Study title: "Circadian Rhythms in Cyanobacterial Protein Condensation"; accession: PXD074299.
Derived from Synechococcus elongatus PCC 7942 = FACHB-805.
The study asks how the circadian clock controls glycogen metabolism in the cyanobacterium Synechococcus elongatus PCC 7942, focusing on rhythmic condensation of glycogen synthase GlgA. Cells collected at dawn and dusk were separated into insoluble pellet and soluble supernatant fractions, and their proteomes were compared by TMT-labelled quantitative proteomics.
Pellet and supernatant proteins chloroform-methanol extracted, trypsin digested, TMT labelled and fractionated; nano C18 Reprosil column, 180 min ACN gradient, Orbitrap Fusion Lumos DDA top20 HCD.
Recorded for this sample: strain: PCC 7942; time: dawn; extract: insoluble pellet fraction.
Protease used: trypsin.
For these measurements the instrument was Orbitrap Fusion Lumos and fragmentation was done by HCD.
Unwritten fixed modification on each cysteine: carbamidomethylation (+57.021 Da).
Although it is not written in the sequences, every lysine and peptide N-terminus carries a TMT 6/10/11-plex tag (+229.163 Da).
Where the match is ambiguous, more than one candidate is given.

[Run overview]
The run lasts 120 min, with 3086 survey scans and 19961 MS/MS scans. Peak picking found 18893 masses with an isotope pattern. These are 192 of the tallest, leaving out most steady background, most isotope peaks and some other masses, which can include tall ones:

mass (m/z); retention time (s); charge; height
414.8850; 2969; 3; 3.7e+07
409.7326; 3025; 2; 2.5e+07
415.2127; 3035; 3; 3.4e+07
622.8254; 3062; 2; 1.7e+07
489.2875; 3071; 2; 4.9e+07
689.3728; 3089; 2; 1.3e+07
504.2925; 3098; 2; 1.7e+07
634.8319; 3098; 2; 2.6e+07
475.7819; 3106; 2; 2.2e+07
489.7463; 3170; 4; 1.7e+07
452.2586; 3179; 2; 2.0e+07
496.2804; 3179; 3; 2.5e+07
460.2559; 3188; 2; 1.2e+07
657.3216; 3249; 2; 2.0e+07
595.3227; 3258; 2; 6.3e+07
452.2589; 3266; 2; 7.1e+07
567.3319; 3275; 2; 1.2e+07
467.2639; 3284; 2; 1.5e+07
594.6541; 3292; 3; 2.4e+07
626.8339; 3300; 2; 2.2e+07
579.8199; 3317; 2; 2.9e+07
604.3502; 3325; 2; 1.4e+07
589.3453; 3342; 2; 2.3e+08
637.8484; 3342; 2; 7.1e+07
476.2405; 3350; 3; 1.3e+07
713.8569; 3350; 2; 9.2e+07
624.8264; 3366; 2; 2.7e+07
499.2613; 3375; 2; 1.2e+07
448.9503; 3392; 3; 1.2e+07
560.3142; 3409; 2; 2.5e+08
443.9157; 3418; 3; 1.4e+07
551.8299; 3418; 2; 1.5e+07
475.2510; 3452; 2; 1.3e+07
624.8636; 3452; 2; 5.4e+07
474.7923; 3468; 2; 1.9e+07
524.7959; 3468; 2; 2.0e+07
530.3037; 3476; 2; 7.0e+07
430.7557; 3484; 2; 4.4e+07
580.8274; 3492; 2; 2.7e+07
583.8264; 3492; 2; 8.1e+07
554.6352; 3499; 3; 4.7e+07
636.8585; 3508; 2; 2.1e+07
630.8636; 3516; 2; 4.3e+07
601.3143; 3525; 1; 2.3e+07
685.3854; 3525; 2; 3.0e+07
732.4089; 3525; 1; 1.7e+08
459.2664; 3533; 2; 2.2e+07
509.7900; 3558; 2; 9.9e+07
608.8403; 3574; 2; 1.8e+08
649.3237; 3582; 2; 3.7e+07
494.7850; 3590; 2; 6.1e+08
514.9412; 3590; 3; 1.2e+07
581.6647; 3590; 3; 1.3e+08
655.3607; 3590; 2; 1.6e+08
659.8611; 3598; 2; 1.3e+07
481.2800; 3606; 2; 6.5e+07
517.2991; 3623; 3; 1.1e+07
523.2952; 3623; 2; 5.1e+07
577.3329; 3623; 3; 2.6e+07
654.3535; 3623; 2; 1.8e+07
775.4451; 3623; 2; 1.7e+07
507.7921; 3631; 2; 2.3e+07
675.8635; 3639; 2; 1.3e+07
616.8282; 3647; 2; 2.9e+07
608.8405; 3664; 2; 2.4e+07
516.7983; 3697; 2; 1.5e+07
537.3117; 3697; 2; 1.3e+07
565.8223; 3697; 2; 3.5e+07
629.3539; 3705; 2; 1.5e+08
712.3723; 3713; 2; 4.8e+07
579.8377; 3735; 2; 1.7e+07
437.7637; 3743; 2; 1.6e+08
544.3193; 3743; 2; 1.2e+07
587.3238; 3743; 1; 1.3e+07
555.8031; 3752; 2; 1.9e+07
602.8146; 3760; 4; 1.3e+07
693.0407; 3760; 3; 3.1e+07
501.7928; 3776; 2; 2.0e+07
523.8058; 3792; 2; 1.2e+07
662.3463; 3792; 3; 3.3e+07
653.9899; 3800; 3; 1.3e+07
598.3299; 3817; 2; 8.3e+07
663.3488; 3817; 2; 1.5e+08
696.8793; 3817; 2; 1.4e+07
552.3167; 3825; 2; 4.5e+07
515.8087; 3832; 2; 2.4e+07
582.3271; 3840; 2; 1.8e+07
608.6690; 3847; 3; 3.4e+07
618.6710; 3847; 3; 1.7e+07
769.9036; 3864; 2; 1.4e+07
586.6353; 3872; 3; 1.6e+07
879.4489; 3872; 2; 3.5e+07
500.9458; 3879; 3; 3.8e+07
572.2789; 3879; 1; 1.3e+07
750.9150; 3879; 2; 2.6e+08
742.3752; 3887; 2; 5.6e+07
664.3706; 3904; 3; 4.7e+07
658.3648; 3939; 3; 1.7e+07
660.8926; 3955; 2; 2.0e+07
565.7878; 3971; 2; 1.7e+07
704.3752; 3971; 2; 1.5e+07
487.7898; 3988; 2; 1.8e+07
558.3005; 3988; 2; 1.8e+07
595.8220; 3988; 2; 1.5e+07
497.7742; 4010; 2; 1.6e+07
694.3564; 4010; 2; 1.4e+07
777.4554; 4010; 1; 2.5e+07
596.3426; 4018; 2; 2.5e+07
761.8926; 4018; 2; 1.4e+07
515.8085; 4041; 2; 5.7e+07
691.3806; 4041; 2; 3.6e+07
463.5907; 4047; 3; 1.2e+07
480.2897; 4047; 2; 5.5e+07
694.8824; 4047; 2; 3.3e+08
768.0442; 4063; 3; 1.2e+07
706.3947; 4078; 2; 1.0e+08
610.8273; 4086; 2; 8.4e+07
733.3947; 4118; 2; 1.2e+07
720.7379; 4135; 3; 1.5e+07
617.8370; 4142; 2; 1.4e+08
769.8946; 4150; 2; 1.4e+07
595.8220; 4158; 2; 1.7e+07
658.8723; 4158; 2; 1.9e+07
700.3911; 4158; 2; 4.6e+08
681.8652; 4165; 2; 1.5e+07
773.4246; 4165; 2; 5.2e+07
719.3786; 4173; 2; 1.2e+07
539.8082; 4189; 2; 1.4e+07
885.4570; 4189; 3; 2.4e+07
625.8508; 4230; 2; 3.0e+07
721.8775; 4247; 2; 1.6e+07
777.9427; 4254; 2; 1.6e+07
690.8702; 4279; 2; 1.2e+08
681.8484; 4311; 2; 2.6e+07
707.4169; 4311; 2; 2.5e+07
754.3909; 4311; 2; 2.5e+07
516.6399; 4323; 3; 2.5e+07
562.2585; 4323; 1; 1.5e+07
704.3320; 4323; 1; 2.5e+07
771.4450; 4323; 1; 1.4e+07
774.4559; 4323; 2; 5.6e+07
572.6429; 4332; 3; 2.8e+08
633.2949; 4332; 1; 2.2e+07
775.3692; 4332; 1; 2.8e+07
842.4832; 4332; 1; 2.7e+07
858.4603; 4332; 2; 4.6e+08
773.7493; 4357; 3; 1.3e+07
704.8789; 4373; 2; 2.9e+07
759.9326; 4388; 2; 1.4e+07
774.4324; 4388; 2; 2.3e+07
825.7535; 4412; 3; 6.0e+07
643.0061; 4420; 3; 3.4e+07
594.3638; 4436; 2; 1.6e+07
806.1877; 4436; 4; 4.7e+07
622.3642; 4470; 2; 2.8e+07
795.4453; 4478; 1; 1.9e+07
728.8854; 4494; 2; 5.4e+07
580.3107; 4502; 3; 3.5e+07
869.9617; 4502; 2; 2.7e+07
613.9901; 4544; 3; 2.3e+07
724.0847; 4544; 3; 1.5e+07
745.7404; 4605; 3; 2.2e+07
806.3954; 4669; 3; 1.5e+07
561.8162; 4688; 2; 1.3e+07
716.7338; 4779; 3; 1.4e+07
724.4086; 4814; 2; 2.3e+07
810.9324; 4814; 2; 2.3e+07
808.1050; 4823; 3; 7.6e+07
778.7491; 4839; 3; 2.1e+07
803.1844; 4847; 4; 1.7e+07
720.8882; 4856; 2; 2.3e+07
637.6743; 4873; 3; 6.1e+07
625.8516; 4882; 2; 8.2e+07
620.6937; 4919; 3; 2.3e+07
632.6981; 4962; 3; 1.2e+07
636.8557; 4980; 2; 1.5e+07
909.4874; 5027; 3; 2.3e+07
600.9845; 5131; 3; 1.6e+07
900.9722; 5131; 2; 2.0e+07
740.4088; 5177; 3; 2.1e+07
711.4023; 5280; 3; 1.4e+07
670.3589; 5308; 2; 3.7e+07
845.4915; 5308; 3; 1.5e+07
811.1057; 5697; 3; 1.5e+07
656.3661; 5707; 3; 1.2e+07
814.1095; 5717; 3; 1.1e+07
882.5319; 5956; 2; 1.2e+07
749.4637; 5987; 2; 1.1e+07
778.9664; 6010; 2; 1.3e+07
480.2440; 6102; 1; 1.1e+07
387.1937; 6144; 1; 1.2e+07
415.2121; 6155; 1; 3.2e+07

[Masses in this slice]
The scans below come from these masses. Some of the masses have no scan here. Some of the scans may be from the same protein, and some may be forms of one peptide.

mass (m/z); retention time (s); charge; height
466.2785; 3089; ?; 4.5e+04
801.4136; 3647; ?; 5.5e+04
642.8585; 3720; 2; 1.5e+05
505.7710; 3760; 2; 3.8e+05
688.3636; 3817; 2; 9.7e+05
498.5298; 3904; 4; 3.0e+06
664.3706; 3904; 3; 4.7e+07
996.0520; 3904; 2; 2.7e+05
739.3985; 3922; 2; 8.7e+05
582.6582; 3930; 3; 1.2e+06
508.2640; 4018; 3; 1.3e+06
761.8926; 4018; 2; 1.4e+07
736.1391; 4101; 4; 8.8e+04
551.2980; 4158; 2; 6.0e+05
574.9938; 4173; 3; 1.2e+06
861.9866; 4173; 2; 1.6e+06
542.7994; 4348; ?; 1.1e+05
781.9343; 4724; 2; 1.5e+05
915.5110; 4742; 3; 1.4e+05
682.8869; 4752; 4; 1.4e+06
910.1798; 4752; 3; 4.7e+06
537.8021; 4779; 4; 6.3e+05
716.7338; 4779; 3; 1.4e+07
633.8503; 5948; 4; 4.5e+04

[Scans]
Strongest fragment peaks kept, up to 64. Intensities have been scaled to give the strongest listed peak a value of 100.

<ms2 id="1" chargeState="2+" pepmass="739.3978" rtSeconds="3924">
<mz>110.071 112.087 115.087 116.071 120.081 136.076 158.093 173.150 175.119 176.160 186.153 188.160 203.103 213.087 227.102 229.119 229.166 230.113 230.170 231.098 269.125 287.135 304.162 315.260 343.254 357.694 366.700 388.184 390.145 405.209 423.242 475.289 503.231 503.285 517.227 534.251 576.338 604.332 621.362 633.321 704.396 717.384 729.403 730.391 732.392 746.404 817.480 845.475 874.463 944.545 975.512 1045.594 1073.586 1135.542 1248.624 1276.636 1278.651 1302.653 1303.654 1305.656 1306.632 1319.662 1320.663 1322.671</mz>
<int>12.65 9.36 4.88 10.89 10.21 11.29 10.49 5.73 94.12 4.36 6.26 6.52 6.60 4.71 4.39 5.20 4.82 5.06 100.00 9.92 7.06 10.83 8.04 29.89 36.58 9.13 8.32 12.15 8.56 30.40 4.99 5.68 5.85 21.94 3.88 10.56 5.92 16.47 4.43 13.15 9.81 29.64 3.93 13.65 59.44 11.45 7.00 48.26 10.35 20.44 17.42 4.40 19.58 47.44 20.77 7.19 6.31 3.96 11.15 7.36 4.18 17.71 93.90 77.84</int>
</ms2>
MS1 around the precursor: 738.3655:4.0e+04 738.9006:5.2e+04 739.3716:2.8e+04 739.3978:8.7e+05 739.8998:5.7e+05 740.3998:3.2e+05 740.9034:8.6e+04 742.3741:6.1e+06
Marked peaks:
| m/z | ion |
|---|---|
| 175.119 | y1 |
| 304.162 | y2 |
| 405.209 | y3 |
| 534.251 | y4 |
| 633.321 | y5 |
| 746.404 | y6 |
| 874.463 | y7 |
| 975.512 | y8 |
| 1135.542 | y9 |
| 343.254 | b1 |
| 503.285 | b2 |
| 604.332 | b3 |
| 732.392 | b4 |
| 845.475 | b5 |
| 944.545 | b6 |
| 1073.586 | b7 |
| 158.093 | y1-NH3 |
| 287.135 | y2-NH3 |
| 388.184 | y3-NH3 |
| 517.227 | y4-NH3 |
| 315.260 | a1 |
| 475.289 | a2 |
| 576.338 | a3 |
| 704.396 | a4 |
| 817.480 | a5 |
| 1045.594 | a7 |
| 730.391 | precursor-H2O(2+) |
| 203.103 | ET-CO internal |
| 213.087 | ET-H2O internal |
| 229.119 | VE internal |
| 230.113 | TQ internal |
| 231.098 | ET internal |
| 390.145 | CTQ internal |
| 503.231 | CTQI internal |
| 112.087 | immonium R-NH3 |
| 230.170 | tag ion |
Candidate sequences:
#1 LCTQIVETER	0.99

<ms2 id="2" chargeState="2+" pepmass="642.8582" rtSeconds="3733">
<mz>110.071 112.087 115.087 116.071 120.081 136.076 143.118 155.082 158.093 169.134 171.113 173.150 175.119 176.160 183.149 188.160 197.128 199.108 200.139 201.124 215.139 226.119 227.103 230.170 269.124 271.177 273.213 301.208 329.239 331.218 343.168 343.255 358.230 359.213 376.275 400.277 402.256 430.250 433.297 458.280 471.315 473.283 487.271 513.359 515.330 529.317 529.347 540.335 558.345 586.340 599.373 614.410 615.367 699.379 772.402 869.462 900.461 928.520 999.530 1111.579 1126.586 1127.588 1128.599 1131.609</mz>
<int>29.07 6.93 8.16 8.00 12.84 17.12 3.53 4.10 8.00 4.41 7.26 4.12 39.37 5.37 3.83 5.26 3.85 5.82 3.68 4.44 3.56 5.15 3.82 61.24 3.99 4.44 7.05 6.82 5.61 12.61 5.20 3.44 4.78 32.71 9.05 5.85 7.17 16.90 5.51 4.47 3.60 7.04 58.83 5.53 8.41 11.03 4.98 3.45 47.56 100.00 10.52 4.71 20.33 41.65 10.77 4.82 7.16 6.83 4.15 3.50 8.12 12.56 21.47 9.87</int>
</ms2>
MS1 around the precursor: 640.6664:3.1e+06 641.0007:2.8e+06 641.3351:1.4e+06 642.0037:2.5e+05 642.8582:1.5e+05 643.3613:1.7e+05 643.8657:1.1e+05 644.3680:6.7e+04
Marked peaks:
| m/z | ion |
|---|---|
| 175.119 | y1 |
| 473.283 | y4 |
| 699.379 | y6 |
| 301.208 | b1 |
| 358.230 | b2 |
| 471.315 | b3 |
| 586.340 | b4 |
| 869.462 | b7 |
| 158.093 | y1-NH3 |
| 273.213 | a1 |
| 558.345 | a4 |
| 112.087 | immonium R-NH3 |
| 230.170 | tag ion |
Candidate sequences:
#1 AGIDPEGLQR	0.99

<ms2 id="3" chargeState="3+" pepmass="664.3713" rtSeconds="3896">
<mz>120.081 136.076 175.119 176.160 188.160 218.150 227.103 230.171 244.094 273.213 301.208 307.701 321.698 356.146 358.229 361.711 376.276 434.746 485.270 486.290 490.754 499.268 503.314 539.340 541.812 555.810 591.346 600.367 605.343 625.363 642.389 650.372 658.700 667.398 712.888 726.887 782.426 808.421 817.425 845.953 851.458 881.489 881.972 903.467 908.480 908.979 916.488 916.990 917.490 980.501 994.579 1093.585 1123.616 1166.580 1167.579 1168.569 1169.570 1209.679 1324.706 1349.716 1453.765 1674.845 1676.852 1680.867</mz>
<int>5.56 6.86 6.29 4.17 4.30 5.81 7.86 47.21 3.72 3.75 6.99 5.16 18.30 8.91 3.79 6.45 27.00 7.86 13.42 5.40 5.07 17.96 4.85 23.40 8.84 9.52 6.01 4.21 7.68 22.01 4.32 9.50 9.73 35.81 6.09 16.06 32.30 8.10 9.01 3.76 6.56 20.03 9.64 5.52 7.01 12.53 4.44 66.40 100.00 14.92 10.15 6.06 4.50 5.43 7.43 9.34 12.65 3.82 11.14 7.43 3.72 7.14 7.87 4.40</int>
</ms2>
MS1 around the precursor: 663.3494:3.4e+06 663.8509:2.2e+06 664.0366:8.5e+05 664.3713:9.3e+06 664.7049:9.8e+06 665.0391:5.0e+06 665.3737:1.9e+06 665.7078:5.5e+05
Marked peaks:
| m/z | ion |
|---|---|
| 376.276 | y1 |
| 539.340 | y2 |
| 667.398 | y3 |
| 782.426 | y4 |
| 881.489 | y5 |
| 994.579 | y6 |
| 1123.616 | y7 |
| 1349.716 | y9 |
| 845.953 | y12(2+) |
| 301.208 | b1 |
| 358.229 | b2 |
| 486.290 | b3 |
| 642.389 | b4 |
| 321.698 | b4(2+) |
| 434.746 | b6(2+) |
| 499.268 | b7(2+) |
| 555.810 | b8(2+) |
| 1209.679 | b9 |
| 605.343 | b9(2+) |
| 1324.706 | b10 |
| 726.887 | b11(2+) |
| 808.421 | b12(2+) |
| 650.372 | y3-NH3 |
| 625.363 | b4-NH3 |
| 361.711 | b5-NH3(2+) |
| 851.458 | b6-NH3 |
| 980.501 | b7-NH3 |
| 490.754 | b7-NH3(2+) |
| 1093.585 | b8-NH3 |
| 273.213 | a1 |
| 658.700 | precursor-NH3(3+) |
| 227.103 | PE internal |
| 244.094 | DQ internal |
| 356.146 | PEE internal |
| 136.076 | immonium Y |
| 230.171 | tag ion |
Candidate sequences:
#1 AGQRPEELVDQYK	0.99

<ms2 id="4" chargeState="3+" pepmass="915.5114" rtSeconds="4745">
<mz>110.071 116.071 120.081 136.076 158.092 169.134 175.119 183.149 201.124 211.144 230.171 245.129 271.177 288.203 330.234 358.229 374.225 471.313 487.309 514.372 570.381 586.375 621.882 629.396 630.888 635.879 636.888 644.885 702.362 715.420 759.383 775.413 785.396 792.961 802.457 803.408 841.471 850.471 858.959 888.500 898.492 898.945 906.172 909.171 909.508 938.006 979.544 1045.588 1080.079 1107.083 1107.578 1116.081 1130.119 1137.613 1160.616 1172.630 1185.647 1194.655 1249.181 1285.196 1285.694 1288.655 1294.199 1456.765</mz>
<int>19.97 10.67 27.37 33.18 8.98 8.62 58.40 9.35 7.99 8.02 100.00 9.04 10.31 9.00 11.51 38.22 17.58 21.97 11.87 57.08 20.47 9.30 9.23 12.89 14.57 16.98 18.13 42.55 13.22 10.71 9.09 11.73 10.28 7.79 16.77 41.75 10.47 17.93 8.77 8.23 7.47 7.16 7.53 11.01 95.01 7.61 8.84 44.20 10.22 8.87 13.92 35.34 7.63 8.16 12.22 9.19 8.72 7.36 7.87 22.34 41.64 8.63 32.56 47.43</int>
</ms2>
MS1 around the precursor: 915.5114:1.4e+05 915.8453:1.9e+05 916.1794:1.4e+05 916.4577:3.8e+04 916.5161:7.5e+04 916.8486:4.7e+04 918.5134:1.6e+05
Marked peaks: nothing assigned
Candidate sequences: unknown

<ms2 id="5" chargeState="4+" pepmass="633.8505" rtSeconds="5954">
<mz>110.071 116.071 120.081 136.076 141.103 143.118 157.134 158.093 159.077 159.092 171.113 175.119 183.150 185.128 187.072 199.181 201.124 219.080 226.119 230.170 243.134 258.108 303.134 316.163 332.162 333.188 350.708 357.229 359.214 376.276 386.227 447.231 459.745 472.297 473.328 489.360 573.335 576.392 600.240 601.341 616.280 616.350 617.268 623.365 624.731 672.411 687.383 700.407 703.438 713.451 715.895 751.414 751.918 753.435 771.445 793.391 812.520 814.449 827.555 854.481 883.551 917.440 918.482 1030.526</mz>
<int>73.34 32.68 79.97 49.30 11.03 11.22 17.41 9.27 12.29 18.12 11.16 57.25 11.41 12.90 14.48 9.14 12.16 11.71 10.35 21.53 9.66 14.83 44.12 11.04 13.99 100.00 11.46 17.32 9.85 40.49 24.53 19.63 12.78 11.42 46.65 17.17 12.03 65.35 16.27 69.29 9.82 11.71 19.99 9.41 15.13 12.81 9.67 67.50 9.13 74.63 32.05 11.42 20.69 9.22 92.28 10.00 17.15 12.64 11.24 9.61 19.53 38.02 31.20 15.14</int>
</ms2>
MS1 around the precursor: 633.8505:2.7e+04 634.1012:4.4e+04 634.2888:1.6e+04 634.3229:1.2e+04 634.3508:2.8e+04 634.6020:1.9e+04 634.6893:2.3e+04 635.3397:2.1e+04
Marked peaks:
| m/z | ion |
|---|---|
| 376.276 | y1 |
| 489.360 | y2 |
| 576.392 | y3 |
| 713.451 | y4 |
| 357.229 | y4(2+) |
| 812.520 | y5 |
| 883.551 | y6 |
| 573.335 | y8(2+) |
| 687.383 | y10(2+) |
| 715.895 | y11(2+) |
| 751.414 | y12(2+) |
| 359.214 | b1 |
| 472.297 | b2 |
| 601.341 | b3 |
| 700.407 | b4 |
| 771.445 | b5 |
| 918.482 | b6 |
| 753.435 | b5-H2O |
| 854.481 | b6-CH4SO |
| 672.411 | a4 |
| 143.118 | VA-CO internal |
| 157.134 | LA-CO internal |
| 159.077 | GE-CO internal |
| 171.113 | VA internal |
| 185.128 | LA internal |
| 187.072 | GE internal |
| 201.124 | SL internal |
| 219.080 | AM[Oxidation] internal |
| 243.134 | LE internal |
| 258.108 | AGE internal |
| 332.162 | AM[Oxidation]L internal |
| 110.071 | immonium H |
| 120.081 | immonium F |
| 230.170 | tag ion |
| 751.918 | y12(2+)+i |
Candidate sequences:
#1 ELEVAM[Oxidation]LAGEVDFAVHSLK	0.99

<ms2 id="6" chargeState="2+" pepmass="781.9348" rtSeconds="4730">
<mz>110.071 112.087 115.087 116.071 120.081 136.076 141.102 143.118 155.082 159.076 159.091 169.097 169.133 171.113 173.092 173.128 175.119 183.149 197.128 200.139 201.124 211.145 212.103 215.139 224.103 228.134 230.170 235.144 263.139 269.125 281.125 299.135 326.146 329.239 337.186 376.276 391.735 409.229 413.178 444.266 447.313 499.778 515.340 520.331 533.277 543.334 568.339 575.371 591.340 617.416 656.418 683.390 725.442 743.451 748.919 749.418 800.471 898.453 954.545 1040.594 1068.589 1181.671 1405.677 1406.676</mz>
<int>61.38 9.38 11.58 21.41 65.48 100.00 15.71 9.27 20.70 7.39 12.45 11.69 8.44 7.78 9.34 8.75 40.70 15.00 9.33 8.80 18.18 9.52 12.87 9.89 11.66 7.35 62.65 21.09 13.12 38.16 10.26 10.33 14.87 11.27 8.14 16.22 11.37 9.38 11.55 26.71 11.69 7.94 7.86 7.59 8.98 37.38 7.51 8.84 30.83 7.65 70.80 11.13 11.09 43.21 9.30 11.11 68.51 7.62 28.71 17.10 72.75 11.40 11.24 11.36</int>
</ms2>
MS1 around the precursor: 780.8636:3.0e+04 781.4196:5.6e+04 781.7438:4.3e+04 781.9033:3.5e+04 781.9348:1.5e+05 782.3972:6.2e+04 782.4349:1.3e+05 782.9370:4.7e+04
Marked peaks:
| m/z | ion |
|---|---|
| 329.239 | b1 |
| 444.266 | b2 |
| 543.334 | b3 |
| 656.418 | b4 |
| 743.451 | b5 |
| 800.471 | b6 |
| 954.545 | b8 |
| 1068.589 | b9 |
| 1181.671 | b10 |
| 201.124 | y2-H2O |
| 725.442 | b5-H2O |
| 515.340 | a3 |
| 1040.594 | a9 |
| 212.103 | GPG internal |
| 269.125 | PGN internal |
| 299.135 | SGPG internal |
| 326.146 | GPGN internal |
| 136.076 | immonium Y |
| 230.170 | tag ion |
Candidate sequences:
#1 VDVISGPGNIYVT	0.99

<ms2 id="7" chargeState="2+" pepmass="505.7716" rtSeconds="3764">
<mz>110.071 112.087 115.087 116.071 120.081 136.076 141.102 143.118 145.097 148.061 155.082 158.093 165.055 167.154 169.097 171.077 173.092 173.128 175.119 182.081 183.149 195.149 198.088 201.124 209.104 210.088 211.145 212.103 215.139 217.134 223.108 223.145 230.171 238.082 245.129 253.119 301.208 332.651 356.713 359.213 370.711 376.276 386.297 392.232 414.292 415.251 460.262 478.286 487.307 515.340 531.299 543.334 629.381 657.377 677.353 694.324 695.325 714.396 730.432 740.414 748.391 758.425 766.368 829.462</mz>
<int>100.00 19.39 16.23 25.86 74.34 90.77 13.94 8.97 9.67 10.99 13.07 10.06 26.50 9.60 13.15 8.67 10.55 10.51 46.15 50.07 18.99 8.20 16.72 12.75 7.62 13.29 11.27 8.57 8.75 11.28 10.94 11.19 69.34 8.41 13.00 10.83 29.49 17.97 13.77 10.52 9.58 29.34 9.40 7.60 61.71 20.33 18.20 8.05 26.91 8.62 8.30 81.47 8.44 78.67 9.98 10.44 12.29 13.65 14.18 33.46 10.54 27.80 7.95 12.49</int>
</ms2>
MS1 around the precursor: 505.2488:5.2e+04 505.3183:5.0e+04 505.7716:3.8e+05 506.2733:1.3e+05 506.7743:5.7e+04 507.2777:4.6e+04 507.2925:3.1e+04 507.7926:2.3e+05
Marked peaks:
| m/z | ion |
|---|---|
| 182.081 | y1 |
| 253.119 | y2 |
| 301.208 | b1 |
| 414.292 | b2 |
| 543.334 | b3 |
| 657.377 | b4 |
| 758.425 | b5 |
| 829.462 | b6 |
| 740.414 | b5-H2O |
| 386.297 | a2 |
| 515.340 | a3 |
| 629.381 | a4 |
| 730.432 | a5 |
| 136.076 | immonium Y |
| 230.171 | tag ion |
Candidate sequences:
#1 AIENTAY	0.99

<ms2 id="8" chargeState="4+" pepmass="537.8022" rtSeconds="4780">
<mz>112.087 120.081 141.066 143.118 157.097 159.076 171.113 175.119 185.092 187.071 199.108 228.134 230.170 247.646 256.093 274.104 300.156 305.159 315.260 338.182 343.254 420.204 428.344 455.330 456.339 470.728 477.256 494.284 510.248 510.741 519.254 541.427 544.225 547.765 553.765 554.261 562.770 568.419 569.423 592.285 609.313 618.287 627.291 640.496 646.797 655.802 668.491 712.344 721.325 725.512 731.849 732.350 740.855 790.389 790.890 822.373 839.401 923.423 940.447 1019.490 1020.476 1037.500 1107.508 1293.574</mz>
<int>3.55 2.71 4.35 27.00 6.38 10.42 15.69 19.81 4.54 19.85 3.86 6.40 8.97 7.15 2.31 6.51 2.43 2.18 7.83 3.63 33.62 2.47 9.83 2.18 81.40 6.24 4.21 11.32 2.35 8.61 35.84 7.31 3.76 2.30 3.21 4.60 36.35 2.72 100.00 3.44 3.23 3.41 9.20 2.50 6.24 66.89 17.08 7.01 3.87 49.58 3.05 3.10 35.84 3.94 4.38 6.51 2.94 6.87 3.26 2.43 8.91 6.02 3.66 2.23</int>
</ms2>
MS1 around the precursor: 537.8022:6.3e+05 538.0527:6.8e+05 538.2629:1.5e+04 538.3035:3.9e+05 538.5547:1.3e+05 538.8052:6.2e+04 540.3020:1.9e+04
Marked peaks:
| m/z | ion |
|---|---|
| 175.119 | y1 |
| 494.284 | y3 |
| 247.646 | y3(2+) |
| 609.313 | y4 |
| 305.159 | y4(2+) |
| 839.401 | y6 |
| 420.204 | y6(2+) |
| 940.447 | y7 |
| 470.728 | y7(2+) |
| 1037.500 | y8 |
| 519.254 | y8(2+) |
| 562.770 | y9(2+) |
| 627.291 | y10(2+) |
| 655.802 | y11(2+) |
| 712.344 | y12(2+) |
| 740.855 | y13(2+) |
| 790.389 | y14(2+) |
| 343.254 | b1 |
| 456.339 | b2 |
| 569.423 | b3 |
| 668.491 | b4 |
| 725.512 | b5 |
| 477.256 | y3-NH3 |
| 592.285 | y4-NH3 |
| 721.325 | y5-NH3 |
| 822.373 | y6-NH3 |
| 923.423 | y7-NH3 |
| 1019.490 | y8-H2O |
| 1020.476 | y8-NH3 |
| 510.248 | y8-H2O(2+) |
| 510.741 | y8-NH3(2+) |
| 1107.508 | y9-NH3 |
| 553.765 | y9-H2O(2+) |
| 554.261 | y9-NH3(2+) |
| 618.287 | y10-H2O(2+) |
| 1293.574 | y11-NH3 |
| 646.797 | y11-H2O(2+) |
| 731.849 | y13-H2O(2+) |
| 315.260 | a1 |
| 428.344 | a2 |
| 541.427 | a3 |
| 640.496 | a4 |
| 143.118 | GL-CO internal |
| 157.097 | VG internal |
| 159.076 | GE-CO internal |
| 171.113 | GL internal |
| 185.092 | SP internal |
| 187.071 | GE internal |
| 199.108 | PT internal |
| 228.134 | GLG internal |
| 256.093 | GES-H2O internal |
| 274.104 | GES internal |
| 300.156 | LGE internal |
| 544.225 | PTTED internal |
| 112.087 | immonium R-NH3 |
| 230.170 | tag ion |
| 732.350 | y13-H2O(2+)+i |
| 790.890 | y14(2+)+i |
Candidate sequences:
#1 LILVGLGESPTTEDYRR	0.99

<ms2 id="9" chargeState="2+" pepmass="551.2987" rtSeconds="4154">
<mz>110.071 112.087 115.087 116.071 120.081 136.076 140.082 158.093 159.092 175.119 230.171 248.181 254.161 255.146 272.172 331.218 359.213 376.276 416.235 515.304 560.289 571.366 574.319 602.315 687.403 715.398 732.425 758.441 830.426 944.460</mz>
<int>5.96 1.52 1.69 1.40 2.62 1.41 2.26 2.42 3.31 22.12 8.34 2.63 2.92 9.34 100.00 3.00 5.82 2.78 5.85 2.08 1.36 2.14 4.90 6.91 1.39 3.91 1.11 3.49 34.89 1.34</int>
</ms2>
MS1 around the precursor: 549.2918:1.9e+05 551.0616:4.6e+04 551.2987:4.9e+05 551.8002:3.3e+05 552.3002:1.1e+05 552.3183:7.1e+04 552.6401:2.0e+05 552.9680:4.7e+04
Marked peaks:
| m/z | ion |
|---|---|
| 175.119 | y1 |
| 272.172 | y2 |
| 359.213 | b1 |
| 416.235 | b2 |
| 602.315 | b3 |
| 715.398 | b4 |
| 830.426 | b5 |
| 158.093 | y1-NH3 |
| 254.161 | y2-H2O |
| 255.146 | y2-NH3 |
| 331.218 | a1 |
| 574.319 | a3 |
| 687.403 | a4 |
| 112.087 | immonium R-NH3 |
| 159.092 | immonium W |
| 230.171 | tag ion |
Candidate sequences:
#1 EGWLDPR	0.95

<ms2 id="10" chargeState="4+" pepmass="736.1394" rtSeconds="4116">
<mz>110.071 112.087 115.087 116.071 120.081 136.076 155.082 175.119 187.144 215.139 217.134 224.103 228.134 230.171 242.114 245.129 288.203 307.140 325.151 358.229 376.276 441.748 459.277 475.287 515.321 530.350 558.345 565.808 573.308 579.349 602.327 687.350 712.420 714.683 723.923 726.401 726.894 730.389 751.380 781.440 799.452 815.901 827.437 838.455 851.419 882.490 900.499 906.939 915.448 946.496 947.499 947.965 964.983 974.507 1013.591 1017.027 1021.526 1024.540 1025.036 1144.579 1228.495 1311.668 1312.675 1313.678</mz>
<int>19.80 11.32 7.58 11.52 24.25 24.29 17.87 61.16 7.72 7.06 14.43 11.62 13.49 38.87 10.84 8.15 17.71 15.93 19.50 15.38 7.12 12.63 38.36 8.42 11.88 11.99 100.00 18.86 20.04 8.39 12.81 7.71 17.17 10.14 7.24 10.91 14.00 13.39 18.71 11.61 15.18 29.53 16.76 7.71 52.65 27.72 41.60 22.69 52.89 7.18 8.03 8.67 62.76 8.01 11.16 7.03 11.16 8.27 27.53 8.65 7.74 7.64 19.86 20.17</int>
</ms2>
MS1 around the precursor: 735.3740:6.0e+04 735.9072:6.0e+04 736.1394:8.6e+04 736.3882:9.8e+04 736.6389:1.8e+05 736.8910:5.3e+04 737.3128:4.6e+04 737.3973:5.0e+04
Marked peaks: nothing assigned
Candidate sequences: not identified

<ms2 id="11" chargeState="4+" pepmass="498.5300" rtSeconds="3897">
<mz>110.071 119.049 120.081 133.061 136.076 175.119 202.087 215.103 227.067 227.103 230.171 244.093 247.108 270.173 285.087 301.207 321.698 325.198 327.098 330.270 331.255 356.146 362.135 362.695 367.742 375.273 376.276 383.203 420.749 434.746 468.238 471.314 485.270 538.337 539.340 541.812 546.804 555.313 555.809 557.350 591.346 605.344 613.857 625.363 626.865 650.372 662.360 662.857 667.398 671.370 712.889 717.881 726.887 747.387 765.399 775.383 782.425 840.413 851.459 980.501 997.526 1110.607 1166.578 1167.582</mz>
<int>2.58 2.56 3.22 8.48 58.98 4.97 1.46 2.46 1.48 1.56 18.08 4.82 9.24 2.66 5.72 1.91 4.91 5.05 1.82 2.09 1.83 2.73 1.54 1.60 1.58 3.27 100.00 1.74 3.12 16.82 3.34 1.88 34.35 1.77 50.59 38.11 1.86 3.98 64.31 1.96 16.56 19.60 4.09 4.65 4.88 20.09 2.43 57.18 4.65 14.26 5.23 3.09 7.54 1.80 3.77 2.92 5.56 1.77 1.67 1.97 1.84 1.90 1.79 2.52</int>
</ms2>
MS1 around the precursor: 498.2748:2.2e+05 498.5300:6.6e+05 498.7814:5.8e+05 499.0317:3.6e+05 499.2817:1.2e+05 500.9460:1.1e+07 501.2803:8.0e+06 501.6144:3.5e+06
Same neutral mass as scan 3, in a different charge state and at about the same time. The peaks in common include that scan's b6(2+), b8(2+), b9(2+), b11(2+), y1, y2, y3 and y4.
Marked peaks:
| m/z | ion |
|---|---|
| 376.276 | y1 |
| 539.340 | y2 |
| 270.173 | y2(2+) |
| 667.398 | y3 |
| 782.425 | y4 |
| 301.207 | b1 |
| 321.698 | b4(2+) |
| 434.746 | b6(2+) |
| 997.526 | b7 |
| 1110.607 | b8 |
| 555.809 | b8(2+) |
| 605.344 | b9(2+) |
| 662.857 | b10(2+) |
| 726.887 | b11(2+) |
| 650.372 | y3-NH3 |
| 765.399 | y4-NH3 |
| 383.203 | y4-NH3(2+) |
| 625.363 | b4-NH3 |
| 851.459 | b6-NH3 |
| 980.501 | b7-NH3 |
| 546.804 | b8-H2O(2+) |
| 717.881 | b11-H2O(2+) |
| 215.103 | VD internal |
| 227.103 | PE internal |
| 244.093 | DQ internal |
| 356.146 | PEE internal |
| 136.076 | immonium Y |
| 230.171 | tag ion |
Candidate sequences:
#1 AGQRPEELVDQYK	0.99

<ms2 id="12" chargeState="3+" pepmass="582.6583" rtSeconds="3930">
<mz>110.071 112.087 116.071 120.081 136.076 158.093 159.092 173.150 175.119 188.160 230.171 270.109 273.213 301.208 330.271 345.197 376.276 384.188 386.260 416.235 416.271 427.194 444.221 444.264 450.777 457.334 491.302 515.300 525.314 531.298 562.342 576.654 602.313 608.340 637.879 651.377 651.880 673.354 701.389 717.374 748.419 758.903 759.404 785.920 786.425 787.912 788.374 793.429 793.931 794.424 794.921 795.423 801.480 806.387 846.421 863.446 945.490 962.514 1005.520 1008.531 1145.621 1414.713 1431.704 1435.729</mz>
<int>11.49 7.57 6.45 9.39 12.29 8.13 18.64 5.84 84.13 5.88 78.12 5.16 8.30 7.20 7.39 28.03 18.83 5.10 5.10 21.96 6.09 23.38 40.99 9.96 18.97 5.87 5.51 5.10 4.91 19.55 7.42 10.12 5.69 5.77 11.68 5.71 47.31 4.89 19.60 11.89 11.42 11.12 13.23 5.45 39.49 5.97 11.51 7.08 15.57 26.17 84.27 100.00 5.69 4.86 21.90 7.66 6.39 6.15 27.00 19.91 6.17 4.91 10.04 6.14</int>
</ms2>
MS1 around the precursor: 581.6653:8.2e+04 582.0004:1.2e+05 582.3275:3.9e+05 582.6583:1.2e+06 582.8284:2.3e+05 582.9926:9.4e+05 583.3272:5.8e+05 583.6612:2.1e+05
Marked peaks:
| m/z | ion |
|---|---|
| 175.119 | y1 |
| 444.221 | y4 |
| 801.480 | y5 |
| 450.777 | y6(2+) |
| 515.300 | y7(2+) |
| 608.340 | y8(2+) |
| 701.389 | y10(2+) |
| 345.197 | b1 |
| 444.264 | b2 |
| 531.298 | b3 |
| 717.374 | b4 |
| 846.421 | b5 |
| 945.490 | b6 |
| 651.880 | b7(2+) |
| 786.425 | b10(2+) |
| 158.093 | y1-NH3 |
| 427.194 | y4-NH3 |
| 416.271 | a2 |
| 576.654 | precursor-H2O(3+) |
| 270.109 | PGD internal |
| 112.087 | immonium R-NH3 |
| 159.092 | immonium W |
| 230.171 | tag ion |
Candidate sequences:
#1 DVSWEVKPGDR	0.99

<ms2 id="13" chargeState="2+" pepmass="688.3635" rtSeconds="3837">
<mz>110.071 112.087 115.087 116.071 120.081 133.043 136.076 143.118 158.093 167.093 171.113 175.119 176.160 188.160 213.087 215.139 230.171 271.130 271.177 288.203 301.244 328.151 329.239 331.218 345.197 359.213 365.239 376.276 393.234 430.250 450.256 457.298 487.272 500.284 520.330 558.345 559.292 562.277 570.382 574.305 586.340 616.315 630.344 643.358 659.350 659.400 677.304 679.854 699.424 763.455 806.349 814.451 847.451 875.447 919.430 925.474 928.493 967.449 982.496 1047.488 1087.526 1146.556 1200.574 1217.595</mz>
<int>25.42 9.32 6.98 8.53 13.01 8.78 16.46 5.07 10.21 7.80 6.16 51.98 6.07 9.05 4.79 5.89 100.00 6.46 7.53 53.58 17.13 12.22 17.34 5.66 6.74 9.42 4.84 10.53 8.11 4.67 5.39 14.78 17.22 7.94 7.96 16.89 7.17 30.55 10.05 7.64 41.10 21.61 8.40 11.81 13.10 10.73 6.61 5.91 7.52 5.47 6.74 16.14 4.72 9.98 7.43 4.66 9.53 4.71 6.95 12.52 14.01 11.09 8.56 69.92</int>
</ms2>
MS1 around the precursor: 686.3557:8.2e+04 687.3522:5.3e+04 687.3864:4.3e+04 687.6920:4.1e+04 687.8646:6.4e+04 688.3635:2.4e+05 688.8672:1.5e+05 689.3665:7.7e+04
Marked peaks:
| m/z | ion |
|---|---|
| 175.119 | y1 |
| 288.203 | y2 |
| 562.277 | y4 |
| 677.304 | y5 |
| 806.349 | y6 |
| 919.430 | y7 |
| 1047.488 | y8 |
| 329.239 | b1 |
| 457.298 | b2 |
| 570.382 | b3 |
| 699.424 | b4 |
| 814.451 | b5 |
| 928.493 | b6 |
| 158.093 | y1-NH3 |
| 271.177 | y2-NH3 |
| 301.244 | a1 |
| 679.854 | precursor-NH3(2+) |
| 112.087 | immonium R-NH3 |
| 133.043 | immonium C(cam) |
| 230.171 | tag ion |
Candidate sequences:
#1 VQIEDNCLR	0.99

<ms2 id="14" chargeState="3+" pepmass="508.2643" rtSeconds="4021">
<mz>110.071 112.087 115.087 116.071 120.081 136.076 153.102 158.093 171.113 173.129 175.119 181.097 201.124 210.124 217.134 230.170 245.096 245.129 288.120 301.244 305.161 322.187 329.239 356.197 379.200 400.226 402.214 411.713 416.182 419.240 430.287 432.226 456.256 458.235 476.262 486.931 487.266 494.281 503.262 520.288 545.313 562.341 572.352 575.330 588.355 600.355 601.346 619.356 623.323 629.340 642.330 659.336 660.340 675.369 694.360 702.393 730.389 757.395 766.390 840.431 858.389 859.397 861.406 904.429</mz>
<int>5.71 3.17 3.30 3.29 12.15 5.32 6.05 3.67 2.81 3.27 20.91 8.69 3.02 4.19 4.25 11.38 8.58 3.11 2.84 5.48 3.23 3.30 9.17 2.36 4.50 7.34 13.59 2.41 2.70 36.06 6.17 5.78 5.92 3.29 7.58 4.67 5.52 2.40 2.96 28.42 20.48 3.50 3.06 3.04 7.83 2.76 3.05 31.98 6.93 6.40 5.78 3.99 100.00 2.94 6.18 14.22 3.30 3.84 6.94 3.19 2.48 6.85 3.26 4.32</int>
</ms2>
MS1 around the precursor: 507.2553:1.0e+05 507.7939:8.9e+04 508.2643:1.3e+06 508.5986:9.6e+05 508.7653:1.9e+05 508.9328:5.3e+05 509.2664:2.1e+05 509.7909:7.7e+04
Marked peaks:
| m/z | ion |
|---|---|
| 175.119 | y1 |
| 322.187 | y2 |
| 419.240 | y3 |
| 210.124 | y3(2+) |
| 520.288 | y4 |
| 619.356 | y5 |
| 766.390 | y6 |
| 432.226 | y7(2+) |
| 329.239 | b1 |
| 430.287 | b2 |
| 545.313 | b3 |
| 660.340 | b4 |
| 757.395 | b5 |
| 904.429 | b6 |
| 158.093 | y1-NH3 |
| 305.161 | y2-NH3 |
| 402.214 | y3-NH3 |
| 503.262 | y4-NH3 |
| 601.346 | y5-H2O |
| 702.393 | y6-CH4SO |
| 400.226 | y7-CH4SO(2+) |
| 642.330 | b4-H2O |
| 840.431 | b6-CH4SO |
| 301.244 | a1 |
| 486.931 | precursor-CH4SO(3+) |
| 173.129 | VT-CO internal |
| 201.124 | VT internal |
| 217.134 | PF-CO internal |
| 245.096 | PM[Oxidation] internal |
| 245.129 | PF internal |
| 112.087 | immonium R-NH3 |
| 120.081 | immonium F |
| 230.170 | tag ion |
| 487.266 | precursor-CH4SO(3+)+i |
Candidate sequences:
#1 VTDDPM[Oxidation]VTPFR	0.99

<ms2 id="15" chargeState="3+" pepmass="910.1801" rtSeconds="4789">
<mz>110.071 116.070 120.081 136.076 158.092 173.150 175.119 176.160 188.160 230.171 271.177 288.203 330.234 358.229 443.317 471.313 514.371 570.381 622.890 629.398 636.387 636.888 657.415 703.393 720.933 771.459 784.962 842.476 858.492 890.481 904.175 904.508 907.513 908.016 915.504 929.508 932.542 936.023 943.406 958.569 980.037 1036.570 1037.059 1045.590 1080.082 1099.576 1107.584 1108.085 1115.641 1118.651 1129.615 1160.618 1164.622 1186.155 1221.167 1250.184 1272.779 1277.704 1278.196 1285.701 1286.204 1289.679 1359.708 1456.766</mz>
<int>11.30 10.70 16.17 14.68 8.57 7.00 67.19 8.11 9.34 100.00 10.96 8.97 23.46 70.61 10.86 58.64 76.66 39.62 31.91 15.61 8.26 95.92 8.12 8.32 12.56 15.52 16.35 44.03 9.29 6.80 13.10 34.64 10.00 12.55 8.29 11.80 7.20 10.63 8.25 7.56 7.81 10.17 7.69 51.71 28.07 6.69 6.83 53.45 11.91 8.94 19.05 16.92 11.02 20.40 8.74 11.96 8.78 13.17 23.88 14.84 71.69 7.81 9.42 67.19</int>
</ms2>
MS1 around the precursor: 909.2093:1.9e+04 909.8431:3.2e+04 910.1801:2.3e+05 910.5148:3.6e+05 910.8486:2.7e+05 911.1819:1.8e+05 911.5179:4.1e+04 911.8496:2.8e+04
Marked peaks:
| m/z | ion |
|---|---|
| 175.119 | y1 |
| 288.203 | y2 |
| 514.371 | y4 |
| 629.398 | y5 |
| 1045.590 | y9 |
| 1160.618 | y10 |
| 1359.708 | y12 |
| 1456.766 | y13 |
| 907.513 | y14(2+) |
| 936.023 | y15(2+) |
| 1036.570 | y17(2+) |
| 1080.082 | y18(2+) |
| 1129.615 | y19(2+) |
| 1186.155 | y20(2+) |
| 358.229 | b1 |
| 471.313 | b2 |
| 570.381 | b3 |
| 657.415 | b4 |
| 771.459 | b5 |
| 858.492 | b6 |
| 915.504 | b7 |
| 1272.779 | b8 |
| 636.888 | b8(2+) |
| 720.933 | b10(2+) |
| 784.962 | b11(2+) |
| 842.476 | b12(2+) |
| 929.508 | b14(2+) |
| 1108.085 | b17(2+) |
| 1164.622 | b18(2+) |
| 1221.167 | b19(2+) |
| 1277.704 | b20(2+) |
| 158.092 | y1-NH3 |
| 271.177 | y2-NH3 |
| 1099.576 | b17-NH3(2+) |
| 330.234 | a1 |
| 443.317 | a2 |
| 904.175 | precursor-H2O(3+) |
| 904.508 | precursor-NH3(3+) |
| 230.171 | tag ion |
| 908.016 | y14(2+)+i |
| 1037.059 | y17(2+)+i |
| 1278.196 | b20(2+)+i |
Candidate sequences:
#1 QLVSNSGKPAQDSSIEDLILR	0.99

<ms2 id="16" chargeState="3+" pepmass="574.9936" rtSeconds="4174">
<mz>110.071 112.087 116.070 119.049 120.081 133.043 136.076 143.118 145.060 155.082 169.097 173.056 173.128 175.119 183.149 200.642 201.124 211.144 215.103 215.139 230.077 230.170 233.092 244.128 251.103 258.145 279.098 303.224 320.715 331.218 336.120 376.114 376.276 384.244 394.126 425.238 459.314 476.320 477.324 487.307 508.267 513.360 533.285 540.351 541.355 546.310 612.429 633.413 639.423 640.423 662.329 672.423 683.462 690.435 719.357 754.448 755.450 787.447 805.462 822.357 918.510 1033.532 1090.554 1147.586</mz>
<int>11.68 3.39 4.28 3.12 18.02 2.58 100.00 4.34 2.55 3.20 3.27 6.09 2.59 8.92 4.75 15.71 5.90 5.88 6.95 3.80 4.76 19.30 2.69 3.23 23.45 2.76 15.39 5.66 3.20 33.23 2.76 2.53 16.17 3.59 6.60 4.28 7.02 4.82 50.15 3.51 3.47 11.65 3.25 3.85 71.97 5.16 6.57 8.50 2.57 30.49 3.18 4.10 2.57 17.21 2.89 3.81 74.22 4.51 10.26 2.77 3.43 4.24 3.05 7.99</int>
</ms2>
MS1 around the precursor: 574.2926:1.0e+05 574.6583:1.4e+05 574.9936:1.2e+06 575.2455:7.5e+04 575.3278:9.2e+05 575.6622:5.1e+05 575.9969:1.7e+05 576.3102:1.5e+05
Marked peaks:
| m/z | ion |
|---|---|
| 376.276 | y1 |
| 477.324 | y2 |
| 633.413 | y4 |
| 690.435 | y5 |
| 805.462 | y6 |
| 331.218 | b1 |
| 541.355 | b3 |
| 640.423 | b4 |
| 755.450 | b5 |
| 918.510 | b6 |
| 1033.532 | b7 |
| 1090.554 | b8 |
| 1147.586 | b9 |
| 459.314 | y2-H2O |
| 672.423 | y5-H2O |
| 787.447 | y6-H2O |
| 303.224 | a1 |
| 513.360 | a3 |
| 612.429 | a4 |
| 145.060 | DG-CO internal |
| 173.056 | DG internal |
| 173.128 | VT-CO internal |
| 183.149 | PL-CO internal |
| 201.124 | VT internal |
| 211.144 | PL internal |
| 215.103 | VD internal |
| 230.077 | DGG internal |
| 251.103 | DY-CO internal |
| 258.145 | GVT internal |
| 279.098 | DY internal |
| 336.120 | YDG internal |
| 394.126 | DYD internal |
| 425.238 | PLVD internal |
| 136.076 | immonium Y |
| 230.170 | tag ion |
Candidate sequences:
#1 TPLVDYDGGVTK	0.99

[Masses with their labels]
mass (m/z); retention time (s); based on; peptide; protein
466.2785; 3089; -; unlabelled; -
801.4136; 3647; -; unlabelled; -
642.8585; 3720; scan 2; AGIDPEGLQR; pacL
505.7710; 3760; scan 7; AIENTAY; Nitrilase-like (Q31KN1)
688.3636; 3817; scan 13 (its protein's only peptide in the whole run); VQIEDNCLR; SHSP domain-containing protein (Q31RN4) (rests on one peptide)
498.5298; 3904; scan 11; AGQRPEELVDQYK; ndhI
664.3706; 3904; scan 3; AGQRPEELVDQYK; ndhI
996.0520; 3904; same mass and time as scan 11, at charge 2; AGQRPEELVDQYK; ndhI
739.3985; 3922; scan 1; LCTQIVETER; ATPase (Q31PP8)
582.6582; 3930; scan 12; DVSWEVKPGDR; ATPase (Q31PP8)
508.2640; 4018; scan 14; VTDDPM[Oxidation]VTPFR; ndhI
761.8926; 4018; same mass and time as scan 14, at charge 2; VTDDPM[Oxidation]VTPFR; ndhI
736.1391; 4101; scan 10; unlabelled; -
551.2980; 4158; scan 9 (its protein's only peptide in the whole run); EGWLDPR; LD-carboxypeptidase (Q31LS6) (rests on one peptide)
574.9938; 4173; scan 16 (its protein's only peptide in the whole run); TPLVDYDGGVTK; Oxalate decarboxylase (Q31KK1) (rests on one peptide)
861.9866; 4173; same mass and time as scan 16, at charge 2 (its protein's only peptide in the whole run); TPLVDYDGGVTK; Oxalate decarboxylase (Q31KK1) (rests on one peptide)
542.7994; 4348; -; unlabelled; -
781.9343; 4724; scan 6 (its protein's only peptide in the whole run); VDVISGPGNIYVT; hisD (rests on one peptide)
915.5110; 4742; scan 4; unlabelled; -
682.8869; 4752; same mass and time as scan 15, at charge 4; QLVSNSGKPAQDSSIEDLILR; NADPH-dependent FMN reductase-like domain-containing protein (Q31NG4)
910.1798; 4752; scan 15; QLVSNSGKPAQDSSIEDLILR; NADPH-dependent FMN reductase-like domain-containing protein (Q31NG4)
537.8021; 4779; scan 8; LILVGLGESPTTEDYRR; pepA
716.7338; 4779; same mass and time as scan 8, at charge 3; LILVGLGESPTTEDYRR; pepA
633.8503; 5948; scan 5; ELEVAM[Oxidation]LAGEVDFAVHSLK; hemC

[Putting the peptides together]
- Scans 1 and 12: 2 peptides of ATPase (Synpcc7942_0941, Q31PP8). These scans cover residues 19-29 and 223-232 of its 569 residues.
- Scans 3, 11 and 14: 2 peptides of NAD(P)H-quinone oxidoreductase subunit I (ndhI, Q31NJ5). These scans cover residues 149-159 and 181-193 of its 202 residues.